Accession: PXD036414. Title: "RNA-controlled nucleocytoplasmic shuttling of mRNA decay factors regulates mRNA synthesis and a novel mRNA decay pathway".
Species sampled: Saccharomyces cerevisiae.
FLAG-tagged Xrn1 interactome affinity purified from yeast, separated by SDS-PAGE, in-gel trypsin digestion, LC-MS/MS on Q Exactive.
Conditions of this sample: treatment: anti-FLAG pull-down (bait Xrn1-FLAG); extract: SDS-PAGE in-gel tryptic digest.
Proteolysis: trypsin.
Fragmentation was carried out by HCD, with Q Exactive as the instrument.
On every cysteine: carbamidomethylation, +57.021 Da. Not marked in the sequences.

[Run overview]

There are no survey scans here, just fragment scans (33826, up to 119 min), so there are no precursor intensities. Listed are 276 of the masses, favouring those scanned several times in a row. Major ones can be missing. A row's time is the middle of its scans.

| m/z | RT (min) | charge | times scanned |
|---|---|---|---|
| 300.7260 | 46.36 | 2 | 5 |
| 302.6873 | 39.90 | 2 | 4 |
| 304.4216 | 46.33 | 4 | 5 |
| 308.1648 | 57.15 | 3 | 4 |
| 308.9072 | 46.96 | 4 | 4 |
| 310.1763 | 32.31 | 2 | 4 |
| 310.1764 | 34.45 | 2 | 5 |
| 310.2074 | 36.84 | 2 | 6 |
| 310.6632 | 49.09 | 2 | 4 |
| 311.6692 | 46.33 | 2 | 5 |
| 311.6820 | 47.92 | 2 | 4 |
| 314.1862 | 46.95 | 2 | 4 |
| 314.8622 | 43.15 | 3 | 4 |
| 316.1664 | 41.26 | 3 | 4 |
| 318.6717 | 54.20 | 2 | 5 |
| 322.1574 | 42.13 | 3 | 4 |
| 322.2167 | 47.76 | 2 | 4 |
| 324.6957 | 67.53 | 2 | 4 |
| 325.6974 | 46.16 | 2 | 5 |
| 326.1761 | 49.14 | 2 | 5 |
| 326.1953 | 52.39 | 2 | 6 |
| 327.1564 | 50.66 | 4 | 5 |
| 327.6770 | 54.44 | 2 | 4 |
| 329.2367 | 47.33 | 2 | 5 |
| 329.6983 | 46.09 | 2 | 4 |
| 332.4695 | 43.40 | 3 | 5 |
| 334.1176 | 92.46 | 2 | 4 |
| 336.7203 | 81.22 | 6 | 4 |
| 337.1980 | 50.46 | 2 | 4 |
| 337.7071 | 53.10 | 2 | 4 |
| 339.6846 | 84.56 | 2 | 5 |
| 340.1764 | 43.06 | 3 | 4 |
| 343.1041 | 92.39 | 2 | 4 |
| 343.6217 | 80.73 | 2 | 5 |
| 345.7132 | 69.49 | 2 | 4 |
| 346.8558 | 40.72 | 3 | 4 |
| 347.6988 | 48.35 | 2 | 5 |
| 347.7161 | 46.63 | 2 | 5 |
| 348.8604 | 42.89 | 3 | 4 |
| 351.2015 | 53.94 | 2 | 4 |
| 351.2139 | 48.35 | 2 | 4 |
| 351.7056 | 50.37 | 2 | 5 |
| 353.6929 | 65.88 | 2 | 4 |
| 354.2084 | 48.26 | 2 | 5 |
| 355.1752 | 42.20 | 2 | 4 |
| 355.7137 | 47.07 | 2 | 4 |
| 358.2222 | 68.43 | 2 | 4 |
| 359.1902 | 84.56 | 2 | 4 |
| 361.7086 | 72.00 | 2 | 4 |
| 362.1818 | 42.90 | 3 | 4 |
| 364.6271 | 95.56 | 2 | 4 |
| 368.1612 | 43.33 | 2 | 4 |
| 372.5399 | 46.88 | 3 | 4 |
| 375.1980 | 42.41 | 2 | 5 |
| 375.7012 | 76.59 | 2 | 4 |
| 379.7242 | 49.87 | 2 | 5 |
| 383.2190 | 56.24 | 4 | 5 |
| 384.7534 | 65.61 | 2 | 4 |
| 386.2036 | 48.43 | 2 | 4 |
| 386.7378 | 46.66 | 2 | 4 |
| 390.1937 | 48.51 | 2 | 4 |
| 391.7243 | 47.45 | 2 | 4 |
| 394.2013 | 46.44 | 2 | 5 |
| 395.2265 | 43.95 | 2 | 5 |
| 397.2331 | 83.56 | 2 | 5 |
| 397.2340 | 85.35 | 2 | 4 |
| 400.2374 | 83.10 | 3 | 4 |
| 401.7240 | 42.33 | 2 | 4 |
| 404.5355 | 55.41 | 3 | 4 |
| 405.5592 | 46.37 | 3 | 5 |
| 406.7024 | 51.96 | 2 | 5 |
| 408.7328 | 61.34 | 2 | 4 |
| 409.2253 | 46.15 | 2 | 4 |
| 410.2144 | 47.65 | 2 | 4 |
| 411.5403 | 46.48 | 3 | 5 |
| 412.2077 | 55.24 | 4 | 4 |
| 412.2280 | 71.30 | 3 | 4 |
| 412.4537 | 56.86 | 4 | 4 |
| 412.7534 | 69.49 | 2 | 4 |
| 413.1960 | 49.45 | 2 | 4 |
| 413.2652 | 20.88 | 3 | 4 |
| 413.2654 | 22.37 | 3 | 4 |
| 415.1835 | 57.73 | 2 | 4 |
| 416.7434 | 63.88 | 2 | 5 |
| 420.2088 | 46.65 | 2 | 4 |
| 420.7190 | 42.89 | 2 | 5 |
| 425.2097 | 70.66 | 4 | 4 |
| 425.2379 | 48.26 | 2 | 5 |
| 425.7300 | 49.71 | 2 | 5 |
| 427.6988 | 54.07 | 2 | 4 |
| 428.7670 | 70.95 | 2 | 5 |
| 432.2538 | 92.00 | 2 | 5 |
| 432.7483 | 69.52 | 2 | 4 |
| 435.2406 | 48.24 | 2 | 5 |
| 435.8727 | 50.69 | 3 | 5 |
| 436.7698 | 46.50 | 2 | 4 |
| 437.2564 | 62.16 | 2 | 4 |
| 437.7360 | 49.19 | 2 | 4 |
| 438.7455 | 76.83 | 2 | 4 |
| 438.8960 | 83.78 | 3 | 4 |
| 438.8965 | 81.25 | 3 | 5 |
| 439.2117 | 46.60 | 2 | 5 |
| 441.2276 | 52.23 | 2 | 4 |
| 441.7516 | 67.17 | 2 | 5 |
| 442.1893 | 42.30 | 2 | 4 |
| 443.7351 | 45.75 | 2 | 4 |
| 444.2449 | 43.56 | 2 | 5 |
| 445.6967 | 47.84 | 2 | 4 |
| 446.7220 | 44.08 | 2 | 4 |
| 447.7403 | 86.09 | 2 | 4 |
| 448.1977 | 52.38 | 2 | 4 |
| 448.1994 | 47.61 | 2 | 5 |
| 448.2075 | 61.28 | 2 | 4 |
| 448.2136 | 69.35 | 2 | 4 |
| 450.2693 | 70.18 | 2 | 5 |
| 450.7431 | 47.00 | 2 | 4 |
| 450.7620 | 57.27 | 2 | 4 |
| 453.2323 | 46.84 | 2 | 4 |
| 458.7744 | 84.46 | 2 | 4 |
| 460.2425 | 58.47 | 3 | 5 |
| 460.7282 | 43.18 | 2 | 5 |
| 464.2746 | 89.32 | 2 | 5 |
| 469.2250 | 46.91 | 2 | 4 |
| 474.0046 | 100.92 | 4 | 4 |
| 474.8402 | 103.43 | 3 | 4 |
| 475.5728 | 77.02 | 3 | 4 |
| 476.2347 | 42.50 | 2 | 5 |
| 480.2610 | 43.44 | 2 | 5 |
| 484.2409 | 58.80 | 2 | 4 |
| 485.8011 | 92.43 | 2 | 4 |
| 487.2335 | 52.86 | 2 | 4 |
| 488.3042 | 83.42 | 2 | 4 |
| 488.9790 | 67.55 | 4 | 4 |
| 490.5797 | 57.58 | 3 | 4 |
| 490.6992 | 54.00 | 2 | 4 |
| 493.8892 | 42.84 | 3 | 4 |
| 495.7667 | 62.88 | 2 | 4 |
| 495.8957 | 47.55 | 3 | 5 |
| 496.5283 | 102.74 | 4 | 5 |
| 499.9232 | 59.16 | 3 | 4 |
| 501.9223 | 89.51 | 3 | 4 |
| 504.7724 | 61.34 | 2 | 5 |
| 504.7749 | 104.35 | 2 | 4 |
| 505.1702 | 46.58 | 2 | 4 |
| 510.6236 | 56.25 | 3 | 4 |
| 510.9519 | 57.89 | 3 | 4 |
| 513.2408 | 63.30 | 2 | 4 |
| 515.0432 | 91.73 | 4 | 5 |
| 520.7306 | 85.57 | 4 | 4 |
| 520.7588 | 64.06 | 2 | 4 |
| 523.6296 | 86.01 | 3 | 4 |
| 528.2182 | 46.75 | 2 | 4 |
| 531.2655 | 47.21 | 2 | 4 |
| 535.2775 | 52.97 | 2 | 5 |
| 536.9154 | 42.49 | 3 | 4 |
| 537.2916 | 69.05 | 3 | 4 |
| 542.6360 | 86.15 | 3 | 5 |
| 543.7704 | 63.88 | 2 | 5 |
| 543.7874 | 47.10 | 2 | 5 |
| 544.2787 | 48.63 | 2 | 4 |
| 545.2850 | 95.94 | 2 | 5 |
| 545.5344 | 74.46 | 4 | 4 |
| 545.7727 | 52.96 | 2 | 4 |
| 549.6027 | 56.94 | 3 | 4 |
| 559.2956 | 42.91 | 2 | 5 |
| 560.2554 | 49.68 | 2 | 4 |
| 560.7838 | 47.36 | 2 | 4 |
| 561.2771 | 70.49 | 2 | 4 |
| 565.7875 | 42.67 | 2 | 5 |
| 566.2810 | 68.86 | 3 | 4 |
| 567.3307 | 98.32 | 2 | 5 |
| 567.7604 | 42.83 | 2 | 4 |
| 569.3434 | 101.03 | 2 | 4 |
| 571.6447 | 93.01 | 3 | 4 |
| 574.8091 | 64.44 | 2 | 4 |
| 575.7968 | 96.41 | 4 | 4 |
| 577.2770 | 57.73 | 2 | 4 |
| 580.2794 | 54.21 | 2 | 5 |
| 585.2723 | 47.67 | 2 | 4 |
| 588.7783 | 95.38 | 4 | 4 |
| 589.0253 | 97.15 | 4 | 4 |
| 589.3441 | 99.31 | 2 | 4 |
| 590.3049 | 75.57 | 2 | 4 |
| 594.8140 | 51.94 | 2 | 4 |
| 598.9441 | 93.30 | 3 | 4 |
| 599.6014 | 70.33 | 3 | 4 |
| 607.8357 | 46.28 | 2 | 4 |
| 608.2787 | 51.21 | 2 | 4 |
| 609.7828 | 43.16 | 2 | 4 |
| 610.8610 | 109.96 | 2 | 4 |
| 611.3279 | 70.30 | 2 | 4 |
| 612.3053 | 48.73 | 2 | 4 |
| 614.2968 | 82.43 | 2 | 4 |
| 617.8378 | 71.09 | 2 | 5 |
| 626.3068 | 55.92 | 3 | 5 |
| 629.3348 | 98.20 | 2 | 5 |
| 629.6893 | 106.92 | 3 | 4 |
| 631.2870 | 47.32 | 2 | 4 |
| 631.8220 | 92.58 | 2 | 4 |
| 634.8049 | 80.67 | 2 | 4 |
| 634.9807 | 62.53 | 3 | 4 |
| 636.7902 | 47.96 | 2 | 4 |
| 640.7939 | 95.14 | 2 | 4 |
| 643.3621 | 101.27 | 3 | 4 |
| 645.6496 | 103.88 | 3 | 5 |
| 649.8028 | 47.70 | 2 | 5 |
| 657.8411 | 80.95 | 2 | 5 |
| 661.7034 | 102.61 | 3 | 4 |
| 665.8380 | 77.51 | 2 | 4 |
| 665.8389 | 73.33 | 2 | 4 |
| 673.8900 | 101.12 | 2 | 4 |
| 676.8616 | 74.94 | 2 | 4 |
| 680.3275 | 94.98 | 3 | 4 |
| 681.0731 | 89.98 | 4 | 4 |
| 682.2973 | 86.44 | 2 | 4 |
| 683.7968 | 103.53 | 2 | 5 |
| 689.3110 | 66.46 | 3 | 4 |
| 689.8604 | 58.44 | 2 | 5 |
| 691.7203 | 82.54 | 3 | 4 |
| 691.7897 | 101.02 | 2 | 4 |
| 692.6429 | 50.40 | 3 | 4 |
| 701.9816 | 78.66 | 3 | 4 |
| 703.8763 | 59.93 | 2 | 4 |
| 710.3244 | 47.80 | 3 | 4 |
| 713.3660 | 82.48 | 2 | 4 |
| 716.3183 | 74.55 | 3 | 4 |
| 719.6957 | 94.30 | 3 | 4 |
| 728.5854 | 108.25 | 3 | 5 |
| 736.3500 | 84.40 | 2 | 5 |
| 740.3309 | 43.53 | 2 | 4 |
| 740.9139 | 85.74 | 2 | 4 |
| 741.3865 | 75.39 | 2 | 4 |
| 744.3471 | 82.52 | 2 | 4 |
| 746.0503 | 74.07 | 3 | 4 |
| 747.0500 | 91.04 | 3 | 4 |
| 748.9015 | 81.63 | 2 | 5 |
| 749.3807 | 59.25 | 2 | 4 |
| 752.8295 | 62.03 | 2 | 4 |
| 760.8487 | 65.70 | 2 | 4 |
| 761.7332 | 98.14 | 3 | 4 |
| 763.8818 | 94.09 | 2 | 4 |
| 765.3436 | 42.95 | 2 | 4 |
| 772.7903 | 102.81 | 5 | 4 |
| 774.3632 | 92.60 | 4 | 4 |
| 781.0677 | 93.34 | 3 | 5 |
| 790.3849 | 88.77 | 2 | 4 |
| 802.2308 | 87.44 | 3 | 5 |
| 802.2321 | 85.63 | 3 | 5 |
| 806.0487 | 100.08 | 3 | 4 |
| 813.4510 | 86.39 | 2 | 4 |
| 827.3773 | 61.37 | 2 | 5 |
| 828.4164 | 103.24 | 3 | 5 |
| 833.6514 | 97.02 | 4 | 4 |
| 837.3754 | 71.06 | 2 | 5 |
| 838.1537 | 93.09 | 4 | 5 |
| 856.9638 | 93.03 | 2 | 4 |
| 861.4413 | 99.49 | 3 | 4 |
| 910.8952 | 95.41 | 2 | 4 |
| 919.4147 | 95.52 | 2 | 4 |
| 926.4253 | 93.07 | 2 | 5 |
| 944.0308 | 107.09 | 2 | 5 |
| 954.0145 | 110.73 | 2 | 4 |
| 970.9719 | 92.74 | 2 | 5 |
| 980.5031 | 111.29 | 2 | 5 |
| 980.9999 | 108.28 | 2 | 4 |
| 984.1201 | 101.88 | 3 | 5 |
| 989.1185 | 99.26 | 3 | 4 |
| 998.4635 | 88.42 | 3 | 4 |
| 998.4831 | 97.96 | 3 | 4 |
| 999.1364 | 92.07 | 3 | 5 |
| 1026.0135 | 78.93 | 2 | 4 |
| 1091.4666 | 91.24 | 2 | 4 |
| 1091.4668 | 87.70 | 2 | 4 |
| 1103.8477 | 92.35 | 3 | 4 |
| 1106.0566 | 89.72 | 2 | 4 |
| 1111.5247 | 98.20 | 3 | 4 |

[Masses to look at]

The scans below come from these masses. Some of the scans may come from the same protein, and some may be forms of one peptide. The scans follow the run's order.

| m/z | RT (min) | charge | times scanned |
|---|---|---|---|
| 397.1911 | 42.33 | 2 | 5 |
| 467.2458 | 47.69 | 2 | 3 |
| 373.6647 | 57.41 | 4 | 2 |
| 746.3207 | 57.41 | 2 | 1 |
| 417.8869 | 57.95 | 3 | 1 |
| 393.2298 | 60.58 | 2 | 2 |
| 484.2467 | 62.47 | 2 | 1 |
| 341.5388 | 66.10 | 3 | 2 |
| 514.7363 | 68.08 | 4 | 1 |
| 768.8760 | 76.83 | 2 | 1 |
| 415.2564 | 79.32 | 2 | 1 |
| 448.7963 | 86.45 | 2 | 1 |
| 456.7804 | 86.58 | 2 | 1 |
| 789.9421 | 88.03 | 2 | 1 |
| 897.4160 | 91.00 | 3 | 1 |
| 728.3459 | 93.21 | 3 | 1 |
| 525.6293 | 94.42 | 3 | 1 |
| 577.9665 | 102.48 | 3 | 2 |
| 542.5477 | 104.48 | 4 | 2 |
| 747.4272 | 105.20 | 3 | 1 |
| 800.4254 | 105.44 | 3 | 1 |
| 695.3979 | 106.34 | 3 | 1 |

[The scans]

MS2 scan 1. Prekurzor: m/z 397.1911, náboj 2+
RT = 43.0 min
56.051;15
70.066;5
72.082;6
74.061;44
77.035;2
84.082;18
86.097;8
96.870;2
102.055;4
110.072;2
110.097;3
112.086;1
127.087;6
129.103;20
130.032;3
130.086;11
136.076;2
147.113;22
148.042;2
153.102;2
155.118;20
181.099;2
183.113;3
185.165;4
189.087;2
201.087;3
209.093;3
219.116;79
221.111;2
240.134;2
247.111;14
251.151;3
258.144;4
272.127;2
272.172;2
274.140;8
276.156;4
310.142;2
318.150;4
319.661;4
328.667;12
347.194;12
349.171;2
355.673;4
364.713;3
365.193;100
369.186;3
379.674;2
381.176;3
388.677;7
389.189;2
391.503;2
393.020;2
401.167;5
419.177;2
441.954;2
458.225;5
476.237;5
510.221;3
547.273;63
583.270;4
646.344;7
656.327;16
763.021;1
Interpreted peaks: 365.193 -> prec-64(2+), 219.116 -> a2, 547.273 -> y5, 147.113 -> y1, 129.103 -> y1-18, 84.082 -> Imm-K-17, 247.111 -> b2, 347.194 -> y3, 130.086 -> y1-17, 274.140 -> y5(2+), 646.344 -> y6, 388.677 -> prec-17(2+), 72.082 -> Imm-V, 476.237 -> y4, 401.167 -> int(AEAE), 458.225 -> y4-18, 102.055 -> Imm-E, 276.156 -> y2, 318.150 -> b3, 258.144 -> y2-18, 583.270 -> b6-64, 201.087 -> int(AE), 183.113 -> b2-64, 272.127 -> int(AEA)
Rank 1: M(ox)VAEAEK
Posterior probability: 99%
Protein: Heat shock protein SSA2 (SSA2, P10592) (or a close relative)

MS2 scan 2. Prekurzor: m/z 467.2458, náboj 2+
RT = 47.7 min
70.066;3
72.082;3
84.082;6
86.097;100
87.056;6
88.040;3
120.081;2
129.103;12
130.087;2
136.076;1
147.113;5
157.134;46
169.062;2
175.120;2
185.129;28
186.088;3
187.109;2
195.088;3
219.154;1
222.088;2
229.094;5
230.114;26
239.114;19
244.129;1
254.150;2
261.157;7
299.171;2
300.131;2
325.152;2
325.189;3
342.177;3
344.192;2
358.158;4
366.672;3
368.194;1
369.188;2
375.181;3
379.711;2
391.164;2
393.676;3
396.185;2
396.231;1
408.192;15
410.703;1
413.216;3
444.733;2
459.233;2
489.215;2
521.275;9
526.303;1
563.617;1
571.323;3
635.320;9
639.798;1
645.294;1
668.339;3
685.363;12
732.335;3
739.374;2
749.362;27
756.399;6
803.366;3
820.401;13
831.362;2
Interpreted peaks: 86.097 -> Imm-L/I, 157.134 -> a2, 185.129 -> b2, 749.362 -> y6, 408.192 -> y3, 820.401 -> y7, 129.103 -> y1-18, 685.363 -> y6-64, 635.320 -> y5, 521.275 -> y4, 261.157 -> y2, 87.056 -> Imm-N, 84.082 -> Imm-K-17, 756.399 -> y7-64, 147.113 -> y1, 229.094 -> int(NN), 342.177 -> int(NNI), 732.335 -> y6-17, 375.181 -> y6(2+), 571.323 -> y5-64, 803.366 -> y7-17, 186.088 -> int(AN), 366.672 -> y6-17(2+), 413.216 -> b4, 130.087 -> y1-17, 300.131 -> int(ANN), 344.192 -> y3-64, 299.171 -> b3, 391.164 -> y3-17, 396.185 -> b4-17, 489.215 -> int(NNIM(ox)), 526.303 -> b5, 244.129 -> y2-17, 410.703 -> y7(2+)
Rank 1: LANNIM(ox)NK
Posterior probability: 99%
Protein: ATP-dependent RNA helicase MSS116, mitochondrial (MSS116, P15424)

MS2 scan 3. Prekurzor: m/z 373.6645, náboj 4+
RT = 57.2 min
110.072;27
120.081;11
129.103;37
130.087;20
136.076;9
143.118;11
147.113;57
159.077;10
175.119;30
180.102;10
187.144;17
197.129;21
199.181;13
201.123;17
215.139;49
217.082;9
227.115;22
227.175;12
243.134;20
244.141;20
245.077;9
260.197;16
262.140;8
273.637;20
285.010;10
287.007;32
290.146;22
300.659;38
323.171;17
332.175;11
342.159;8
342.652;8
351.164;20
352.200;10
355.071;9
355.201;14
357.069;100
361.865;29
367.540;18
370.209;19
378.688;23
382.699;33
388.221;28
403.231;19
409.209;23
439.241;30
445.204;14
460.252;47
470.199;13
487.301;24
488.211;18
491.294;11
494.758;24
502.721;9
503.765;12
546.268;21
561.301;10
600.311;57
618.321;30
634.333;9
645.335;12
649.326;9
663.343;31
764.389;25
Interpreted peaks: 147.113 -> y1, 129.103 -> y1-18, 110.072 -> Imm-H, 378.688 -> y6-18(2+), 409.209 -> y3, 227.115 -> b2-17, 546.268 -> y4, 273.637 -> y4(2+), 130.087 -> y1-17, 244.141 -> b2, 488.211 -> b4, 323.171 -> y5(2+), 445.204 -> y7(2+), 470.199 -> b4-18, 645.335 -> y5, 120.081 -> Imm-F, 502.721 -> y8(2+), 262.140 -> y2
Rank 1: SREDDDEVHFDK
Posterior probability: 99%
Protein: ATP-dependent RNA helicase MSS116, mitochondrial (MSS116, P15424)

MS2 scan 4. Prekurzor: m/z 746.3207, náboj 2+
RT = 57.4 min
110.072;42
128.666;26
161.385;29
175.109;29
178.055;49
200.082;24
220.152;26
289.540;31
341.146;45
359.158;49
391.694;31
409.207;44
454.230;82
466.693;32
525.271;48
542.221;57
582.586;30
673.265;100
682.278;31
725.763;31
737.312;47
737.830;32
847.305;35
Interpreted peaks: 673.265 -> b11(2+), 542.221 -> b9(2+), 737.312 -> prec-18(2+), 409.207 -> y3, 110.072 -> Imm-H, 847.305 -> b7
Rank 1: SREDDDEVHFDK
Posterior probability: 90%
Protein: ATP-dependent RNA helicase MSS116, mitochondrial (MSS116, P15424)

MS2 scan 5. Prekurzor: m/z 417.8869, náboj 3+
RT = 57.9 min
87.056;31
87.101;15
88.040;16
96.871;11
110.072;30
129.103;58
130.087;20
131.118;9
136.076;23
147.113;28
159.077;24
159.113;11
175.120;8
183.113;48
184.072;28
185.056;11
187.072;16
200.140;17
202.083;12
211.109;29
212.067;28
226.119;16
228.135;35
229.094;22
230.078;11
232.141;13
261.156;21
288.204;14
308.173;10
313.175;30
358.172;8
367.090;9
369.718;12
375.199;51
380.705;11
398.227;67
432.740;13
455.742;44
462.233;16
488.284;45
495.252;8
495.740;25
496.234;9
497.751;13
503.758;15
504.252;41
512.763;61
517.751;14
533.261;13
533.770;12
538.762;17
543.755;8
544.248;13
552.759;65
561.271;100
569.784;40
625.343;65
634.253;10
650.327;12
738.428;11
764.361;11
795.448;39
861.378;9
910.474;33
Interpreted peaks: 561.271 -> y9-17(2+), 129.103 -> y1-18, 488.284 -> y4, 569.784 -> y9(2+), 87.056 -> Imm-N, 147.113 -> y1, 261.156 -> y2, 130.087 -> y1-17, 88.040 -> Imm-D, 764.361 -> b6, 495.252 -> y8-18(2+)
Rank 1: LMEKDFQVNK
Posterior probability: 75%
Protein: Regulatory protein SIR4 (SIR4, P11978), if the peptide is right

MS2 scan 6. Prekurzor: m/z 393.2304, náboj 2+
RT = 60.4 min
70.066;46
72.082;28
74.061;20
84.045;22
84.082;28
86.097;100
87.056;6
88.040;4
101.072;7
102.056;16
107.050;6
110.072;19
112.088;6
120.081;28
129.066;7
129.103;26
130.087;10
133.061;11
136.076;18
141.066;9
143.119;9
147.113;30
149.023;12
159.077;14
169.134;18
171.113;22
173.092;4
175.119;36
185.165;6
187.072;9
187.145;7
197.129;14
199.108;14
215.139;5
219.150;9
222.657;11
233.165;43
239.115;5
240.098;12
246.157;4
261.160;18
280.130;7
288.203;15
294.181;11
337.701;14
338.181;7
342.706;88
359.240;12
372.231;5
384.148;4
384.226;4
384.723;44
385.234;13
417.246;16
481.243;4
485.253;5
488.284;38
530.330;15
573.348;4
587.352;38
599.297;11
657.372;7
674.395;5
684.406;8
Interpreted peaks: 86.097 -> Imm-L/I, 342.706 -> y6(2+), 70.066 -> Imm-P, 587.352 -> y5, 488.284 -> y4, 175.119 -> y1, 72.082 -> Imm-V, 171.113 -> a2, 84.045 -> Imm-E-18, 74.061 -> a1, 169.134 -> int(PV-28), 102.056 -> Imm-E, 197.129 -> int(PV), 199.108 -> b2, 359.240 -> y3, 294.181 -> y5(2+), 684.406 -> y6, 112.088 -> Imm-R-17, 384.226 -> prec-18(2+), 246.157 -> y2
Rank 1: TPVELAR
Posterior probability: 99%
Protein: ISWI chromatin-remodeling complex ATPase ISW1 (ISW1, P38144)

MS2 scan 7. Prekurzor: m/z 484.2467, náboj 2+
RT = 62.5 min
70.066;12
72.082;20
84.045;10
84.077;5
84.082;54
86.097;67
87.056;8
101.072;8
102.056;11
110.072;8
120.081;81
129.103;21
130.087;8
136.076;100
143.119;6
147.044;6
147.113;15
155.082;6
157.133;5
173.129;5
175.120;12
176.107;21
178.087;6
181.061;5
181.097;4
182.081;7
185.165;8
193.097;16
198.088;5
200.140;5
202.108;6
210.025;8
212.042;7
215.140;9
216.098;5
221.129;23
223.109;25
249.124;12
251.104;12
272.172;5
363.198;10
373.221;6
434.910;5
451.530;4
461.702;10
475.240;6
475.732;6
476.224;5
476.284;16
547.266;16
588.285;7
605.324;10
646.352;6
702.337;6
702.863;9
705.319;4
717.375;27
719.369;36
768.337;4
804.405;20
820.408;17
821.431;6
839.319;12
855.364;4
Interpreted peaks: 120.081 -> Imm-F, 86.097 -> Imm-L/I, 719.369 -> y6, 221.129 -> a2, 820.408 -> y7, 476.284 -> y4, 175.120 -> y1, 249.124 -> b2, 102.056 -> Imm-E, 363.198 -> y3, 84.045 -> Imm-E-18, 605.324 -> y5, 87.056 -> Imm-N, 702.337 -> y6-17, 475.240 -> prec-18(2+), 475.732 -> prec-17(2+)
Rank 1: FTNELSTR
Posterior probability: 99%
Protein: Fumarate reductase 2 (OSM1, P21375)

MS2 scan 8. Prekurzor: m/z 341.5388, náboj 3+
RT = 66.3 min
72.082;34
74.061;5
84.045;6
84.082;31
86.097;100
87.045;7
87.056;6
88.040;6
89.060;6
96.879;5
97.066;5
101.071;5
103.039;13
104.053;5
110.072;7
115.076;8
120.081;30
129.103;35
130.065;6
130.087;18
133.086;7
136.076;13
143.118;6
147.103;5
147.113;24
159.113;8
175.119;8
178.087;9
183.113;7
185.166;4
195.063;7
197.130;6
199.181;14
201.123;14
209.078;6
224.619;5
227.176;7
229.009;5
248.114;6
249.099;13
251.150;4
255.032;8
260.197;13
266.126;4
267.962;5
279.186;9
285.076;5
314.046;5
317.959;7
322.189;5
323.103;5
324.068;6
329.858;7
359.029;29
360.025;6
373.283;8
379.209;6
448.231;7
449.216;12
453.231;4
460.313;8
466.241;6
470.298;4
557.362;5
Interpreted peaks: 86.097 -> Imm-L/I, 129.103 -> y1-18, 84.082 -> Imm-K-17, 147.113 -> y1, 130.087 -> y1-17, 260.197 -> y2, 249.099 -> b2-17, 449.216 -> b4-17, 279.186 -> y5(2+), 460.313 -> y4, 373.283 -> y3, 110.072 -> Imm-H, 448.231 -> b4-18, 84.045 -> Imm-Q-17, 466.241 -> b4, 379.209 -> b3, 248.114 -> b2-18, 101.071 -> a1, 74.061 -> y1(2+), 557.362 -> y5, 224.619 -> b4-18(2+), 266.126 -> b2
Rank 1: QHLSPSLIK
Posterior probability: 99%
Protein: Threonine dehydratase, mitochondrial (ILV1, P00927)

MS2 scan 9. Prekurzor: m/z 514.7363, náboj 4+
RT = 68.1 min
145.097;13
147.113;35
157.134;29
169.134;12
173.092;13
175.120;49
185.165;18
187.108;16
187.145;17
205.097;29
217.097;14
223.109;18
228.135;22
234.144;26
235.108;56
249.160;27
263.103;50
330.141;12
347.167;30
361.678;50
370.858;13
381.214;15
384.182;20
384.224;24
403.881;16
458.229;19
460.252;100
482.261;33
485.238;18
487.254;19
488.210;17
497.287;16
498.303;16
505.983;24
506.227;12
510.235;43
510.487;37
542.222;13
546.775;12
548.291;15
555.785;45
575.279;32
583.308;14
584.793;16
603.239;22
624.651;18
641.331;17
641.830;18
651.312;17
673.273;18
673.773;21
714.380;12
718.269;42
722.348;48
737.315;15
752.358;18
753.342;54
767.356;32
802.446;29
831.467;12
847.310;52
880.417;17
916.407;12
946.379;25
Compared with scan 3, this peptide measures about 564.29 Da heavier. Recurring here: that scan's b4 and y1. Shifted by that mass, divided by the ion's charge: that scan's y4(2+) to 555.785 (y9(2+) here).
Interpreted peaks: 847.310 -> b7, 555.785 -> y9(2+), 510.235 -> prec-18(4+), 718.269 -> b6, 510.487 -> prec-17(4+), 147.113 -> y1, 482.261 -> y4, 234.144 -> y2, 946.379 -> b8, 603.239 -> b5, 673.773 -> b11(2+)+i, 487.254 -> y8(2+), 485.238 -> y12(3+), 673.273 -> b11(2+), 488.210 -> b4, 403.881 -> y10(3+), 381.214 -> y3, 737.315 -> b12(2+), 583.308 -> y5, 542.222 -> b9(2+), 370.858 -> y9(3+), 546.775 -> y9-18(2+)
Rank 1: SREDDDEVHFDKTTFSK
Posterior probability: 99%
Protein: ATP-dependent RNA helicase MSS116, mitochondrial (MSS116, P15424)

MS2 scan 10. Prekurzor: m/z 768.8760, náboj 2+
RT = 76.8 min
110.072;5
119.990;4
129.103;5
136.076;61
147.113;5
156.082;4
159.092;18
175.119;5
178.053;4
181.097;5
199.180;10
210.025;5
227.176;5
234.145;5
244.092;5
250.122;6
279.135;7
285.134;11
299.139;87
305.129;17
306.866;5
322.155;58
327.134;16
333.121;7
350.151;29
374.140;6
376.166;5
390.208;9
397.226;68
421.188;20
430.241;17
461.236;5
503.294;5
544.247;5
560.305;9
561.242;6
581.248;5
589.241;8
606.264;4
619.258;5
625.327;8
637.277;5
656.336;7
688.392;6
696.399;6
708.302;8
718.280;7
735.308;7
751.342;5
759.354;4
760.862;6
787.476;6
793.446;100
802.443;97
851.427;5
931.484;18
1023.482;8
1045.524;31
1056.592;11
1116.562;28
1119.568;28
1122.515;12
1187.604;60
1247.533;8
Interpreted peaks: 802.443 -> y7, 136.076 -> Imm-Y, 1187.604 -> y11, 322.155 -> a2, 1045.524 -> y9, 350.151 -> b2, 1116.562 -> y10, 421.188 -> b3, 931.484 -> y8, 159.092 -> Imm-W, 390.208 -> y3, 589.241 -> b5-17, 735.308 -> b6, 718.280 -> b6-17, 503.294 -> y4, 244.092 -> int(NE), 175.119 -> y1, 606.264 -> b5
Rank 1: WYAANEPTTLTNR
Posterior probability: 99%
Protein: Post-transcriptional regulator MKT1 (MKT1, P40850)

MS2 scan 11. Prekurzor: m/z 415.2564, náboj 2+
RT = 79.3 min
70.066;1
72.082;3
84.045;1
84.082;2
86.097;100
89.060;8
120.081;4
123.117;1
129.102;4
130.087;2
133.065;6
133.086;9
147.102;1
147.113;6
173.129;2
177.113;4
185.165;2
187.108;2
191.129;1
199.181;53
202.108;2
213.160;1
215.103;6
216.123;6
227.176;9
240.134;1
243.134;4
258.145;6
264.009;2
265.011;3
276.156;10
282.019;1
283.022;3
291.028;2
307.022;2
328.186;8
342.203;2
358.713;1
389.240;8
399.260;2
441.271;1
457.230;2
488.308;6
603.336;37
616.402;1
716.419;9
Interpreted peaks: 86.097 -> Imm-L/I, 199.181 -> a2, 603.336 -> y5, 276.156 -> y2, 716.419 -> y6, 227.176 -> b2, 389.240 -> y3, 328.186 -> int(IDV), 488.308 -> y4, 215.103 -> int(DV), 147.113 -> y1, 258.145 -> y2-18, 243.134 -> int(LE), 129.102 -> y1-18, 72.082 -> Imm-V, 187.108 -> int(DV-28), 84.082 -> Imm-K-17, 457.230 -> int(DVLE), 185.165 -> int(VL-28), 342.203 -> b3, 130.087 -> y1-17, 213.160 -> int(VL), 441.271 -> b4, 84.045 -> Imm-E-18, 358.713 -> y6(2+)
Rank 1: LIDVLEK
Posterior probability: 99%
Protein: ATP-dependent RNA helicase MSS116, mitochondrial (MSS116, P15424)

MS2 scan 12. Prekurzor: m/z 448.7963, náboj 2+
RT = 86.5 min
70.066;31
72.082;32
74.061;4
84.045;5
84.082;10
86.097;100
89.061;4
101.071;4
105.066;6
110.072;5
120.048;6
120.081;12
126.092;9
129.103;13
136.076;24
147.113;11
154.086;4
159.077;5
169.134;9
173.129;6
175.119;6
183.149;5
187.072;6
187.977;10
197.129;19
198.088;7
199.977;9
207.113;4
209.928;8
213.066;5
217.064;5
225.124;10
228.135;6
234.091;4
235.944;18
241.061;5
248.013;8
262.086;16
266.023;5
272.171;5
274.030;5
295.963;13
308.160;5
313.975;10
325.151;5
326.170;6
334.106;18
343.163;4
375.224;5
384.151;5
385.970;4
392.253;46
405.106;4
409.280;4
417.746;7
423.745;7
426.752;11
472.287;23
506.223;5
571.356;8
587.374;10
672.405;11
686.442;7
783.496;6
Interpreted peaks: 86.097 -> Imm-L/I, 392.253 -> y7(2+), 72.082 -> Imm-V, 70.066 -> Imm-P, 129.103 -> y1-18, 147.113 -> y1, 587.374 -> y5, 84.082 -> Imm-K-17, 686.442 -> y6, 783.496 -> y7, 183.149 -> a2, 375.224 -> y3, 409.280 -> b4
Rank 1: IPVVLLDK
Posterior probability: 99%
Protein: Fumarate reductase 2 (OSM1, P21375)

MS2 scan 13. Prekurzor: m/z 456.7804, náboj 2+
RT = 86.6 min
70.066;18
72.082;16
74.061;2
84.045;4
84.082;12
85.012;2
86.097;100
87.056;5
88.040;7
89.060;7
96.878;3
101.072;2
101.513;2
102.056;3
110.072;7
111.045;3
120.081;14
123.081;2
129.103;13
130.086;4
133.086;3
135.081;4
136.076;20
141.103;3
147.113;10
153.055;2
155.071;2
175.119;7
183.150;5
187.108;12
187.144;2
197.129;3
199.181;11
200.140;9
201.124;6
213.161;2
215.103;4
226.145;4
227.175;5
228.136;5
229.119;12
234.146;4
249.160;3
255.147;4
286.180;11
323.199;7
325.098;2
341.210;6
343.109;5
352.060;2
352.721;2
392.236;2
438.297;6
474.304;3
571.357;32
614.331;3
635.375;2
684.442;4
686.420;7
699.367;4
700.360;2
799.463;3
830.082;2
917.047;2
Interpreted peaks: 86.097 -> Imm-L/I, 571.357 -> y5, 70.066 -> Imm-P, 72.082 -> Imm-V, 187.108 -> int(SV), 229.119 -> b2, 286.180 -> y5(2+), 88.040 -> Imm-D, 175.119 -> y1, 201.124 -> a2, 684.442 -> y6, 474.304 -> y4, 799.463 -> y7
Rank 1: IDIPISVR
Posterior probability: 98%
Protein: Ubiquitin ligase-binding protein BUL1 (BUL1, P48524)

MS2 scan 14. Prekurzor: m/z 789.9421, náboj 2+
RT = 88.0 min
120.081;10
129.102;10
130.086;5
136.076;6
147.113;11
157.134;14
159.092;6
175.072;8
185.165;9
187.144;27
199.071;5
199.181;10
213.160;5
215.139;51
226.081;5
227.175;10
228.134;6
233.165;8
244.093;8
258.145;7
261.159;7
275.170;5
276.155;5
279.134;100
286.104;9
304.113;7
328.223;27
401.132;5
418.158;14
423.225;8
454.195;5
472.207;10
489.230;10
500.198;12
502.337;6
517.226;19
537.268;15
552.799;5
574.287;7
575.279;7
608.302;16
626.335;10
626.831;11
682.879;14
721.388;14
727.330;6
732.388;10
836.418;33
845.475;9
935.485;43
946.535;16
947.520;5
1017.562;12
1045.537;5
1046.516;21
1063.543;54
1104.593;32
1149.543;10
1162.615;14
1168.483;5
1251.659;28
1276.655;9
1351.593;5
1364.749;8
Interpreted peaks: 215.139 -> b2, 1104.593 -> y10, 1251.659 -> y11, 187.144 -> a2, 328.223 -> b3, 682.879 -> y12(2+), 1017.562 -> y9, 626.831 -> y11(2+)+i, 147.113 -> y1, 626.335 -> y11(2+), 732.388 -> y6, 120.081 -> Imm-F, 129.102 -> y1-18, 845.475 -> y7, 1364.749 -> y12, 258.145 -> y2-17, 502.337 -> y4, 552.799 -> y10(2+), 130.086 -> y1-17, 275.170 -> y2
Rank 1: TLLFSATLDDKVQK
Posterior probability: 99%
Protein: ATP-dependent RNA helicase MSS116, mitochondrial (MSS116, P15424)
Apparently also in the isolation window: SSENVQVDLANFEK [z=2] - 175.072 -> b2, 276.155 -> y2, 304.113 -> b3, 418.158 -> b4, 423.225 -> y3, 517.226 -> b5, 537.268 -> y4, 608.302 -> y5, 721.388 -> y6, 836.418 -> y7, 935.485 -> y8, 1063.543 -> y9, 1162.615 -> y10, 1276.655 -> y11

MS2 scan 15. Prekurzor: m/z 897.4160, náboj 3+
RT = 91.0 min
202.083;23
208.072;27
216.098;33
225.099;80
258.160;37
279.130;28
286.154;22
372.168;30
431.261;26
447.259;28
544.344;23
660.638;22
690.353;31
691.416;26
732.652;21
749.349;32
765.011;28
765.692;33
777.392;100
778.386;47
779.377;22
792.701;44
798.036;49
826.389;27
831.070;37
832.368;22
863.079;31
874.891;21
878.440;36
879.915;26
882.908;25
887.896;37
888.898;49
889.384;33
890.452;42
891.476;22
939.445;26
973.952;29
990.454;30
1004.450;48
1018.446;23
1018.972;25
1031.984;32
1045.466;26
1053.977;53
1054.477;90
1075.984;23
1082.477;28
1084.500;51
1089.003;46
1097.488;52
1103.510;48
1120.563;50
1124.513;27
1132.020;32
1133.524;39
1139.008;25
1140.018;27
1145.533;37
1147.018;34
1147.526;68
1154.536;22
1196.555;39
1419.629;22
Interpreted peaks: none
Rank 1: none found

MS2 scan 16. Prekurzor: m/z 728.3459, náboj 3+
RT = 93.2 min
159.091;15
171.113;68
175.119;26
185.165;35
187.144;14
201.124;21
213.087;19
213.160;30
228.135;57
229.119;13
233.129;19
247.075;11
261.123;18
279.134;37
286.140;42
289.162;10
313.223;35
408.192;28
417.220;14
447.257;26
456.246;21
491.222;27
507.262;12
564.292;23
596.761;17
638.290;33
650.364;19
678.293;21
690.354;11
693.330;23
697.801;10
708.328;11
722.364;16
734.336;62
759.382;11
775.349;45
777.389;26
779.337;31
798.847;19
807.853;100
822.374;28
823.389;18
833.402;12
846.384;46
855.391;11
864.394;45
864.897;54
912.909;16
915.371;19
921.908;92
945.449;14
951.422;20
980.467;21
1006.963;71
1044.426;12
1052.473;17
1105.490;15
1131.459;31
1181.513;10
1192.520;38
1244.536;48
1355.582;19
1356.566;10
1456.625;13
Interpreted peaks: 807.853 -> y14(2+), 921.908 -> y16(2+), 1006.963 -> y18(2+), 171.113 -> b2, 228.135 -> b3, 864.897 -> y15(2+)+i, 846.384 -> y7, 775.349 -> y6, 864.394 -> y15(2+), 286.140 -> int(GID), 1192.520 -> y10, 638.290 -> y5, 779.337 -> y13(2+), 491.222 -> y4, 175.119 -> y1, 678.293 -> y11(2+), 456.246 -> b5, 201.124 -> int(ID-28), 1355.582 -> y11, 798.847 -> y14-18(2+), 596.761 -> y10(2+), 912.909 -> y16-18(2+), 1105.490 -> y9, 945.449 -> y8, 229.119 -> int(ID), 1456.625 -> y12, 855.391 -> y15-18(2+)
Rank 1: AVGIDLGTTYSCVAHFSNDR
Posterior probability: 99%
Protein: Heat shock protein SSA2 (SSA2, P10592) (or a close relative)

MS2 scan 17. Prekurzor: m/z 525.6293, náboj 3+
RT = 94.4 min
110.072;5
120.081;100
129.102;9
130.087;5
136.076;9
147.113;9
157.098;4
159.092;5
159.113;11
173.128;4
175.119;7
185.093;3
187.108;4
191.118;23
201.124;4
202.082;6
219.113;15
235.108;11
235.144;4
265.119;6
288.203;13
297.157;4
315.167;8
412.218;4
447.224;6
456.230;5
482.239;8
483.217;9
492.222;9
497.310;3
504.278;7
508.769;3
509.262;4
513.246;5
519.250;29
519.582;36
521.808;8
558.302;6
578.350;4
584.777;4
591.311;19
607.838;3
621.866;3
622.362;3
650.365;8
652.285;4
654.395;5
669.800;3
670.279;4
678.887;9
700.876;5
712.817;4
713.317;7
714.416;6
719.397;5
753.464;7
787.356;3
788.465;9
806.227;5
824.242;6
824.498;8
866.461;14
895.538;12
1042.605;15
Interpreted peaks: 120.081 -> Imm-F, 191.118 -> a2, 219.113 -> b2, 1042.605 -> y9, 895.538 -> y8, 678.887 -> y12(2+), 147.113 -> y1, 129.102 -> y1-18, 521.808 -> y9(2+), 824.498 -> y7, 315.167 -> int(NSI), 753.464 -> y6, 110.072 -> Imm-H, 654.395 -> y5, 130.087 -> y1-17, 578.350 -> y10(2+), 297.157 -> int(NSI-18), 622.362 -> y11(2+)+i, 621.866 -> y11(2+)
Rank 1: FANSIFAAVEHIKK
Posterior probability: 99%
Protein: ATP-dependent RNA helicase MSS116, mitochondrial (MSS116, P15424)

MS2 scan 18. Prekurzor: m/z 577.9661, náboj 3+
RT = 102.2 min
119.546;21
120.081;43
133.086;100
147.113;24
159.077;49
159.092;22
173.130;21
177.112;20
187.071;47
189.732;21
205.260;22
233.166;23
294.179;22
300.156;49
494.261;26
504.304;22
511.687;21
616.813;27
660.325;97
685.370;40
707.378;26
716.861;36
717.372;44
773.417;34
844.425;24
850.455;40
Interpreted peaks: 660.325 -> y12(2+), 159.077 -> a2, 300.156 -> b3, 187.071 -> b2, 120.081 -> Imm-F, 716.861 -> y13(2+), 773.417 -> y14(2+), 616.813 -> y11(2+), 707.378 -> y7, 844.425 -> y8, 147.113 -> y1, 294.179 -> y2
Rank 1: DALLSM(ox)IQHGAADVFK
Posterior probability: 99%
Protein: ISWI chromatin-remodeling complex ATPase ISW1 (ISW1, P38144)

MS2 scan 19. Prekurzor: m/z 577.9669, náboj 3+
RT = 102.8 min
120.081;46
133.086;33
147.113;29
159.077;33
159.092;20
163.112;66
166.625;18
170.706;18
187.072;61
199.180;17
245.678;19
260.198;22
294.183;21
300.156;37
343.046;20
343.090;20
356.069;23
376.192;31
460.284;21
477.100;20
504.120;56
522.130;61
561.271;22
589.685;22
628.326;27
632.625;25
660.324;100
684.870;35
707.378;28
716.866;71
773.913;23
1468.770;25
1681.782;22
Same precursor as scan 18. Recurring here: scan 18's b2, b3, y1, y2, y7, y12(2+) and y13(2+).
Interpreted peaks: 660.324 -> y12(2+), 716.866 -> y13(2+), 187.072 -> b2, 120.081 -> Imm-F, 300.156 -> b3, 684.870 -> y13-64(2+), 159.077 -> a2, 147.113 -> y1, 707.378 -> y7, 628.326 -> y12-64(2+), 294.183 -> y2
Rank 1: DALLSM(ox)IQHGAADVFK
Posterior probability: 90%
Protein: ISWI chromatin-remodeling complex ATPase ISW1 (ISW1, P38144)

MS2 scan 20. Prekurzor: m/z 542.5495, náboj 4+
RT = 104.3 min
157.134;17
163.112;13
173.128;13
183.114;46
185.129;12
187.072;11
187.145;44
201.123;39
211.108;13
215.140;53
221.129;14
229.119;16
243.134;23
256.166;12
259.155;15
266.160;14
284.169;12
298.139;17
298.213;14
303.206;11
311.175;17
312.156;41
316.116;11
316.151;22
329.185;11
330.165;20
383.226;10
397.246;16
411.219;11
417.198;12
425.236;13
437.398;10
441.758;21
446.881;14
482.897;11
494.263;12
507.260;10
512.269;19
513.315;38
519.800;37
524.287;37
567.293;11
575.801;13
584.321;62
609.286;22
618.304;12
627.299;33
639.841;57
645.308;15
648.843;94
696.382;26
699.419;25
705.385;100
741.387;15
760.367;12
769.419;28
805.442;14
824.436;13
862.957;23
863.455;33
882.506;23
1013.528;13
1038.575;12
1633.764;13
Interpreted peaks: 705.385 -> y12(2+), 648.843 -> y11(2+), 584.321 -> y10(2+), 639.841 -> y11-18(2+), 215.140 -> int(TL), 187.145 -> int(TL-28), 312.156 -> b3-18, 201.123 -> a2, 519.800 -> y9(2+), 863.455 -> y15(2+)+i, 627.299 -> b6-18, 769.419 -> y6, 696.382 -> y12-18(2+), 862.957 -> y15(2+), 243.134 -> int(LE), 882.506 -> y7, 316.151 -> int(LDS), 441.758 -> y7(2+), 330.165 -> b3, 298.139 -> int(LDS-18), 229.119 -> b2, 645.308 -> b6, 266.160 -> y2-18, 805.442 -> y14(2+), 211.108 -> b2-18, 425.236 -> b4-18, 417.198 -> int(TLDS), 284.169 -> y2, 316.116 -> int(EEG), 187.072 -> int(EG)
Rank 1: EVTLDSLLEEGVLDKEIHK
Posterior probability: 90%
Protein: ATP-dependent RNA helicase MSS116, mitochondrial (MSS116, P15424)

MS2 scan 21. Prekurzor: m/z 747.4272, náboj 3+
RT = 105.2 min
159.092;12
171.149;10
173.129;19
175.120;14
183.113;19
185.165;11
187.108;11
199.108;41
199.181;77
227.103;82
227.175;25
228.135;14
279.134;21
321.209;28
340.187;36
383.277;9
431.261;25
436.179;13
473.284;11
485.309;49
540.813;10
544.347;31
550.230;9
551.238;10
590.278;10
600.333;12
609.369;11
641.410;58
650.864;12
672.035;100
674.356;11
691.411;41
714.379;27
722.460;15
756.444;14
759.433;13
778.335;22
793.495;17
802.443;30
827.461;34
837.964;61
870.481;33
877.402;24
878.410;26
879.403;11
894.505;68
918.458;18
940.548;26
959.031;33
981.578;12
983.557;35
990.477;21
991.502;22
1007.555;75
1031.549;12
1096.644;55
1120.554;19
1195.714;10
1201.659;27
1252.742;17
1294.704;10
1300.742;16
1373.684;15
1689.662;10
Interpreted peaks: none
Rank 1: no peptide assigned

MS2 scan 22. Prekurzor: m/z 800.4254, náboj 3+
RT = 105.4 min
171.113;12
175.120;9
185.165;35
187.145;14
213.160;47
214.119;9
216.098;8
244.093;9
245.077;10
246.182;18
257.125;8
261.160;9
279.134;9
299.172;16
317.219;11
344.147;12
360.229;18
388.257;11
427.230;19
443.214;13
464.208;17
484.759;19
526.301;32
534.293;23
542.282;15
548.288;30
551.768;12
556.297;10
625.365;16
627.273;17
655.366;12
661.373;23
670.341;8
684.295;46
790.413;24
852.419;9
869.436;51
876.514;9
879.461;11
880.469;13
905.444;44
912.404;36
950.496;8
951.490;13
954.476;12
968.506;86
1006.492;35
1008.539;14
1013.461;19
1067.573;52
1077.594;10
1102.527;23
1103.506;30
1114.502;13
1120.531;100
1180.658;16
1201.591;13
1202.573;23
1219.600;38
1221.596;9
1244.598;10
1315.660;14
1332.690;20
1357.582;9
Interpreted peaks: 1120.531 -> y10, 968.506 -> b9, 1067.573 -> b10, 869.436 -> b8, 905.444 -> y8, 1219.600 -> y11, 1006.492 -> y9, 526.301 -> b5, 548.288 -> y5, 1103.506 -> y10-17, 790.413 -> y7, 661.373 -> y6, 1102.527 -> y10-18, 1202.573 -> y11-17, 1332.690 -> y12, 427.230 -> b4, 246.182 -> y2, 1180.658 -> b11, 625.365 -> b6, 299.172 -> b3, 1315.660 -> y12-17, 443.214 -> int(VVDE), 1201.591 -> y11-18, 344.147 -> int(VDE), 171.113 -> b2, 551.768 -> y10-18(2+), 317.219 -> y3, 388.257 -> y4, 245.077 -> int(DE), 214.119 -> int(VN), 257.125 -> int(QQ), 950.496 -> b9-18, 216.098 -> int(NT)
Rank 1: VAQQVVDEVVLVNTDEICAAVK
Posterior probability: 99%
Protein: Threonine dehydratase, mitochondrial (ILV1, P00927)
Apparently also in the isolation window: VIFLGDYAYGGETTIDGYSSDR [z=3] - 175.120 -> y1, 213.160 -> b2, 360.229 -> b3, 464.208 -> y4, 627.273 -> y5, 684.295 -> y6, 879.461 -> b8, 912.404 -> y8, 1013.461 -> y9, 1114.502 -> y10, 1357.582 -> y13

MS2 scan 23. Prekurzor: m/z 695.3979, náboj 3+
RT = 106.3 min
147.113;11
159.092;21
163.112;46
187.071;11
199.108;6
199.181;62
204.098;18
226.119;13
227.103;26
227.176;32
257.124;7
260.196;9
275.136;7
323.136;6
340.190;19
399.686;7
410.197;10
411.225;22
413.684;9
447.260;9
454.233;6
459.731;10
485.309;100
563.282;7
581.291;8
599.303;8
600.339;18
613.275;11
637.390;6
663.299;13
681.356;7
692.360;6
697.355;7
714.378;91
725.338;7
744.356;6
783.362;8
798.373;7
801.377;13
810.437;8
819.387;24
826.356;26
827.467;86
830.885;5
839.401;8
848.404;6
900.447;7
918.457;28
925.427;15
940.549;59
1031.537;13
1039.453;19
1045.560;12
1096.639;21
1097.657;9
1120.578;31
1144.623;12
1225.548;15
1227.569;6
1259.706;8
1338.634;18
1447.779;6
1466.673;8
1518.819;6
Interpreted peaks: 485.309 -> y4, 714.378 -> y6, 827.467 -> y7, 199.181 -> a2, 940.549 -> y8, 227.176 -> b2, 227.103 -> int(PE), 411.225 -> int(PEIA), 1096.639 -> y10, 600.339 -> y5, 226.119 -> int(PQ), 1045.560 -> b10, 1144.623 -> b11, 147.113 -> y1, 260.196 -> y2, 599.303 -> int(PEIAST), 1259.706 -> y11, 810.437 -> y7-17, 697.355 -> y6-17, 199.108 -> int(PE-28), 1447.779 -> y13, 1518.819 -> y14, 454.233 -> int(DPQL), 637.390 -> b6
Rank 1: ILPEIASTYGVLLNDPQLK
Posterior probability: 90%
Protein: ATP-dependent RNA helicase MSS116, mitochondrial (MSS116, P15424)

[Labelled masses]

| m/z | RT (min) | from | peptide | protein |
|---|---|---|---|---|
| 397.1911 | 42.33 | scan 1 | M(ox)VAEAEK | SSA2 (or a close relative) |
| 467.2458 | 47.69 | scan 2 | LANNIM(ox)NK | MSS116 |
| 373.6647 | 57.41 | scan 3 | SREDDDEVHFDK | MSS116 |
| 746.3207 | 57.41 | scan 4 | SREDDDEVHFDK | MSS116 |
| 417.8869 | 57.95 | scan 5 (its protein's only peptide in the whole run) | LMEKDFQVNK (uncertain) | SIR4, if the peptide is right (rests on one peptide) |
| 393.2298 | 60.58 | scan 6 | TPVELAR | ISW1 |
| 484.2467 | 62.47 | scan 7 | FTNELSTR | OSM1 |
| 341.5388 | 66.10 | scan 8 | QHLSPSLIK | ILV1 |
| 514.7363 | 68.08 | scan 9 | SREDDDEVHFDKTTFSK | MSS116 |
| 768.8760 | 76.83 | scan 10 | WYAANEPTTLTNR | MKT1 |
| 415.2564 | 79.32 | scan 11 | LIDVLEK | MSS116 |
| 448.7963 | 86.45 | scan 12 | IPVVLLDK | OSM1 |
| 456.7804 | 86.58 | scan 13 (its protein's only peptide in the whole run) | IDIPISVR | BUL1 (rests on one peptide) |
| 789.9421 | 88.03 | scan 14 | TLLFSATLDDKVQK | MSS116 |
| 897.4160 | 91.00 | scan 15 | not assigned | - |
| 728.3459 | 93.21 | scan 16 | AVGIDLGTTYSCVAHFSNDR | SSA2 (or a close relative) |
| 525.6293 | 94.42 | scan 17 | FANSIFAAVEHIKK | MSS116 |
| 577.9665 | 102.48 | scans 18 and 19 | DALLSM(ox)IQHGAADVFK | ISW1 |
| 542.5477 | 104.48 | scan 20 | EVTLDSLLEEGVLDKEIHK | MSS116 |
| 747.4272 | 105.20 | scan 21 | not assigned | - |
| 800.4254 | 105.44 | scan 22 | VAQQVVDEVVLVNTDEICAAVK | ILV1 |
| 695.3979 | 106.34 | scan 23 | ILPEIASTYGVLLNDPQLK | MSS116 |

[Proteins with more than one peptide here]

- Scans 1 and 16: 2 peptides of Heat shock protein SSA2 (SSA2, P10592). These scans cover residues 4-23 and 515-521 of its 639 residues. Each could also come from a close relative.
- Scans 2, 3, 4, 9, 11, 14, 17, 20 and 23: 8 peptides of ATP-dependent RNA helicase MSS116, mitochondrial (MSS116, P15424). These scans cover residues 73-89, 101-119, 246-252, 301-322, 352-365 and 551-569 of its 664 residues.
- Scans 6, 18 and 19: 2 peptides of ISWI chromatin-remodeling complex ATPase ISW1 (ISW1, P38144). These scans cover residues 669-684 and 1038-1044 of its 1129 residues.
- Scans 7 and 12: 2 peptides of Fumarate reductase 2 (OSM1, P21375). These scans cover residues 59-66 and 319-326 of its 501 residues.
- Scans 8 and 22: 2 peptides of Threonine dehydratase, mitochondrial (ILV1, P00927). These scans cover residues 37-45 and 304-325 of its 576 residues.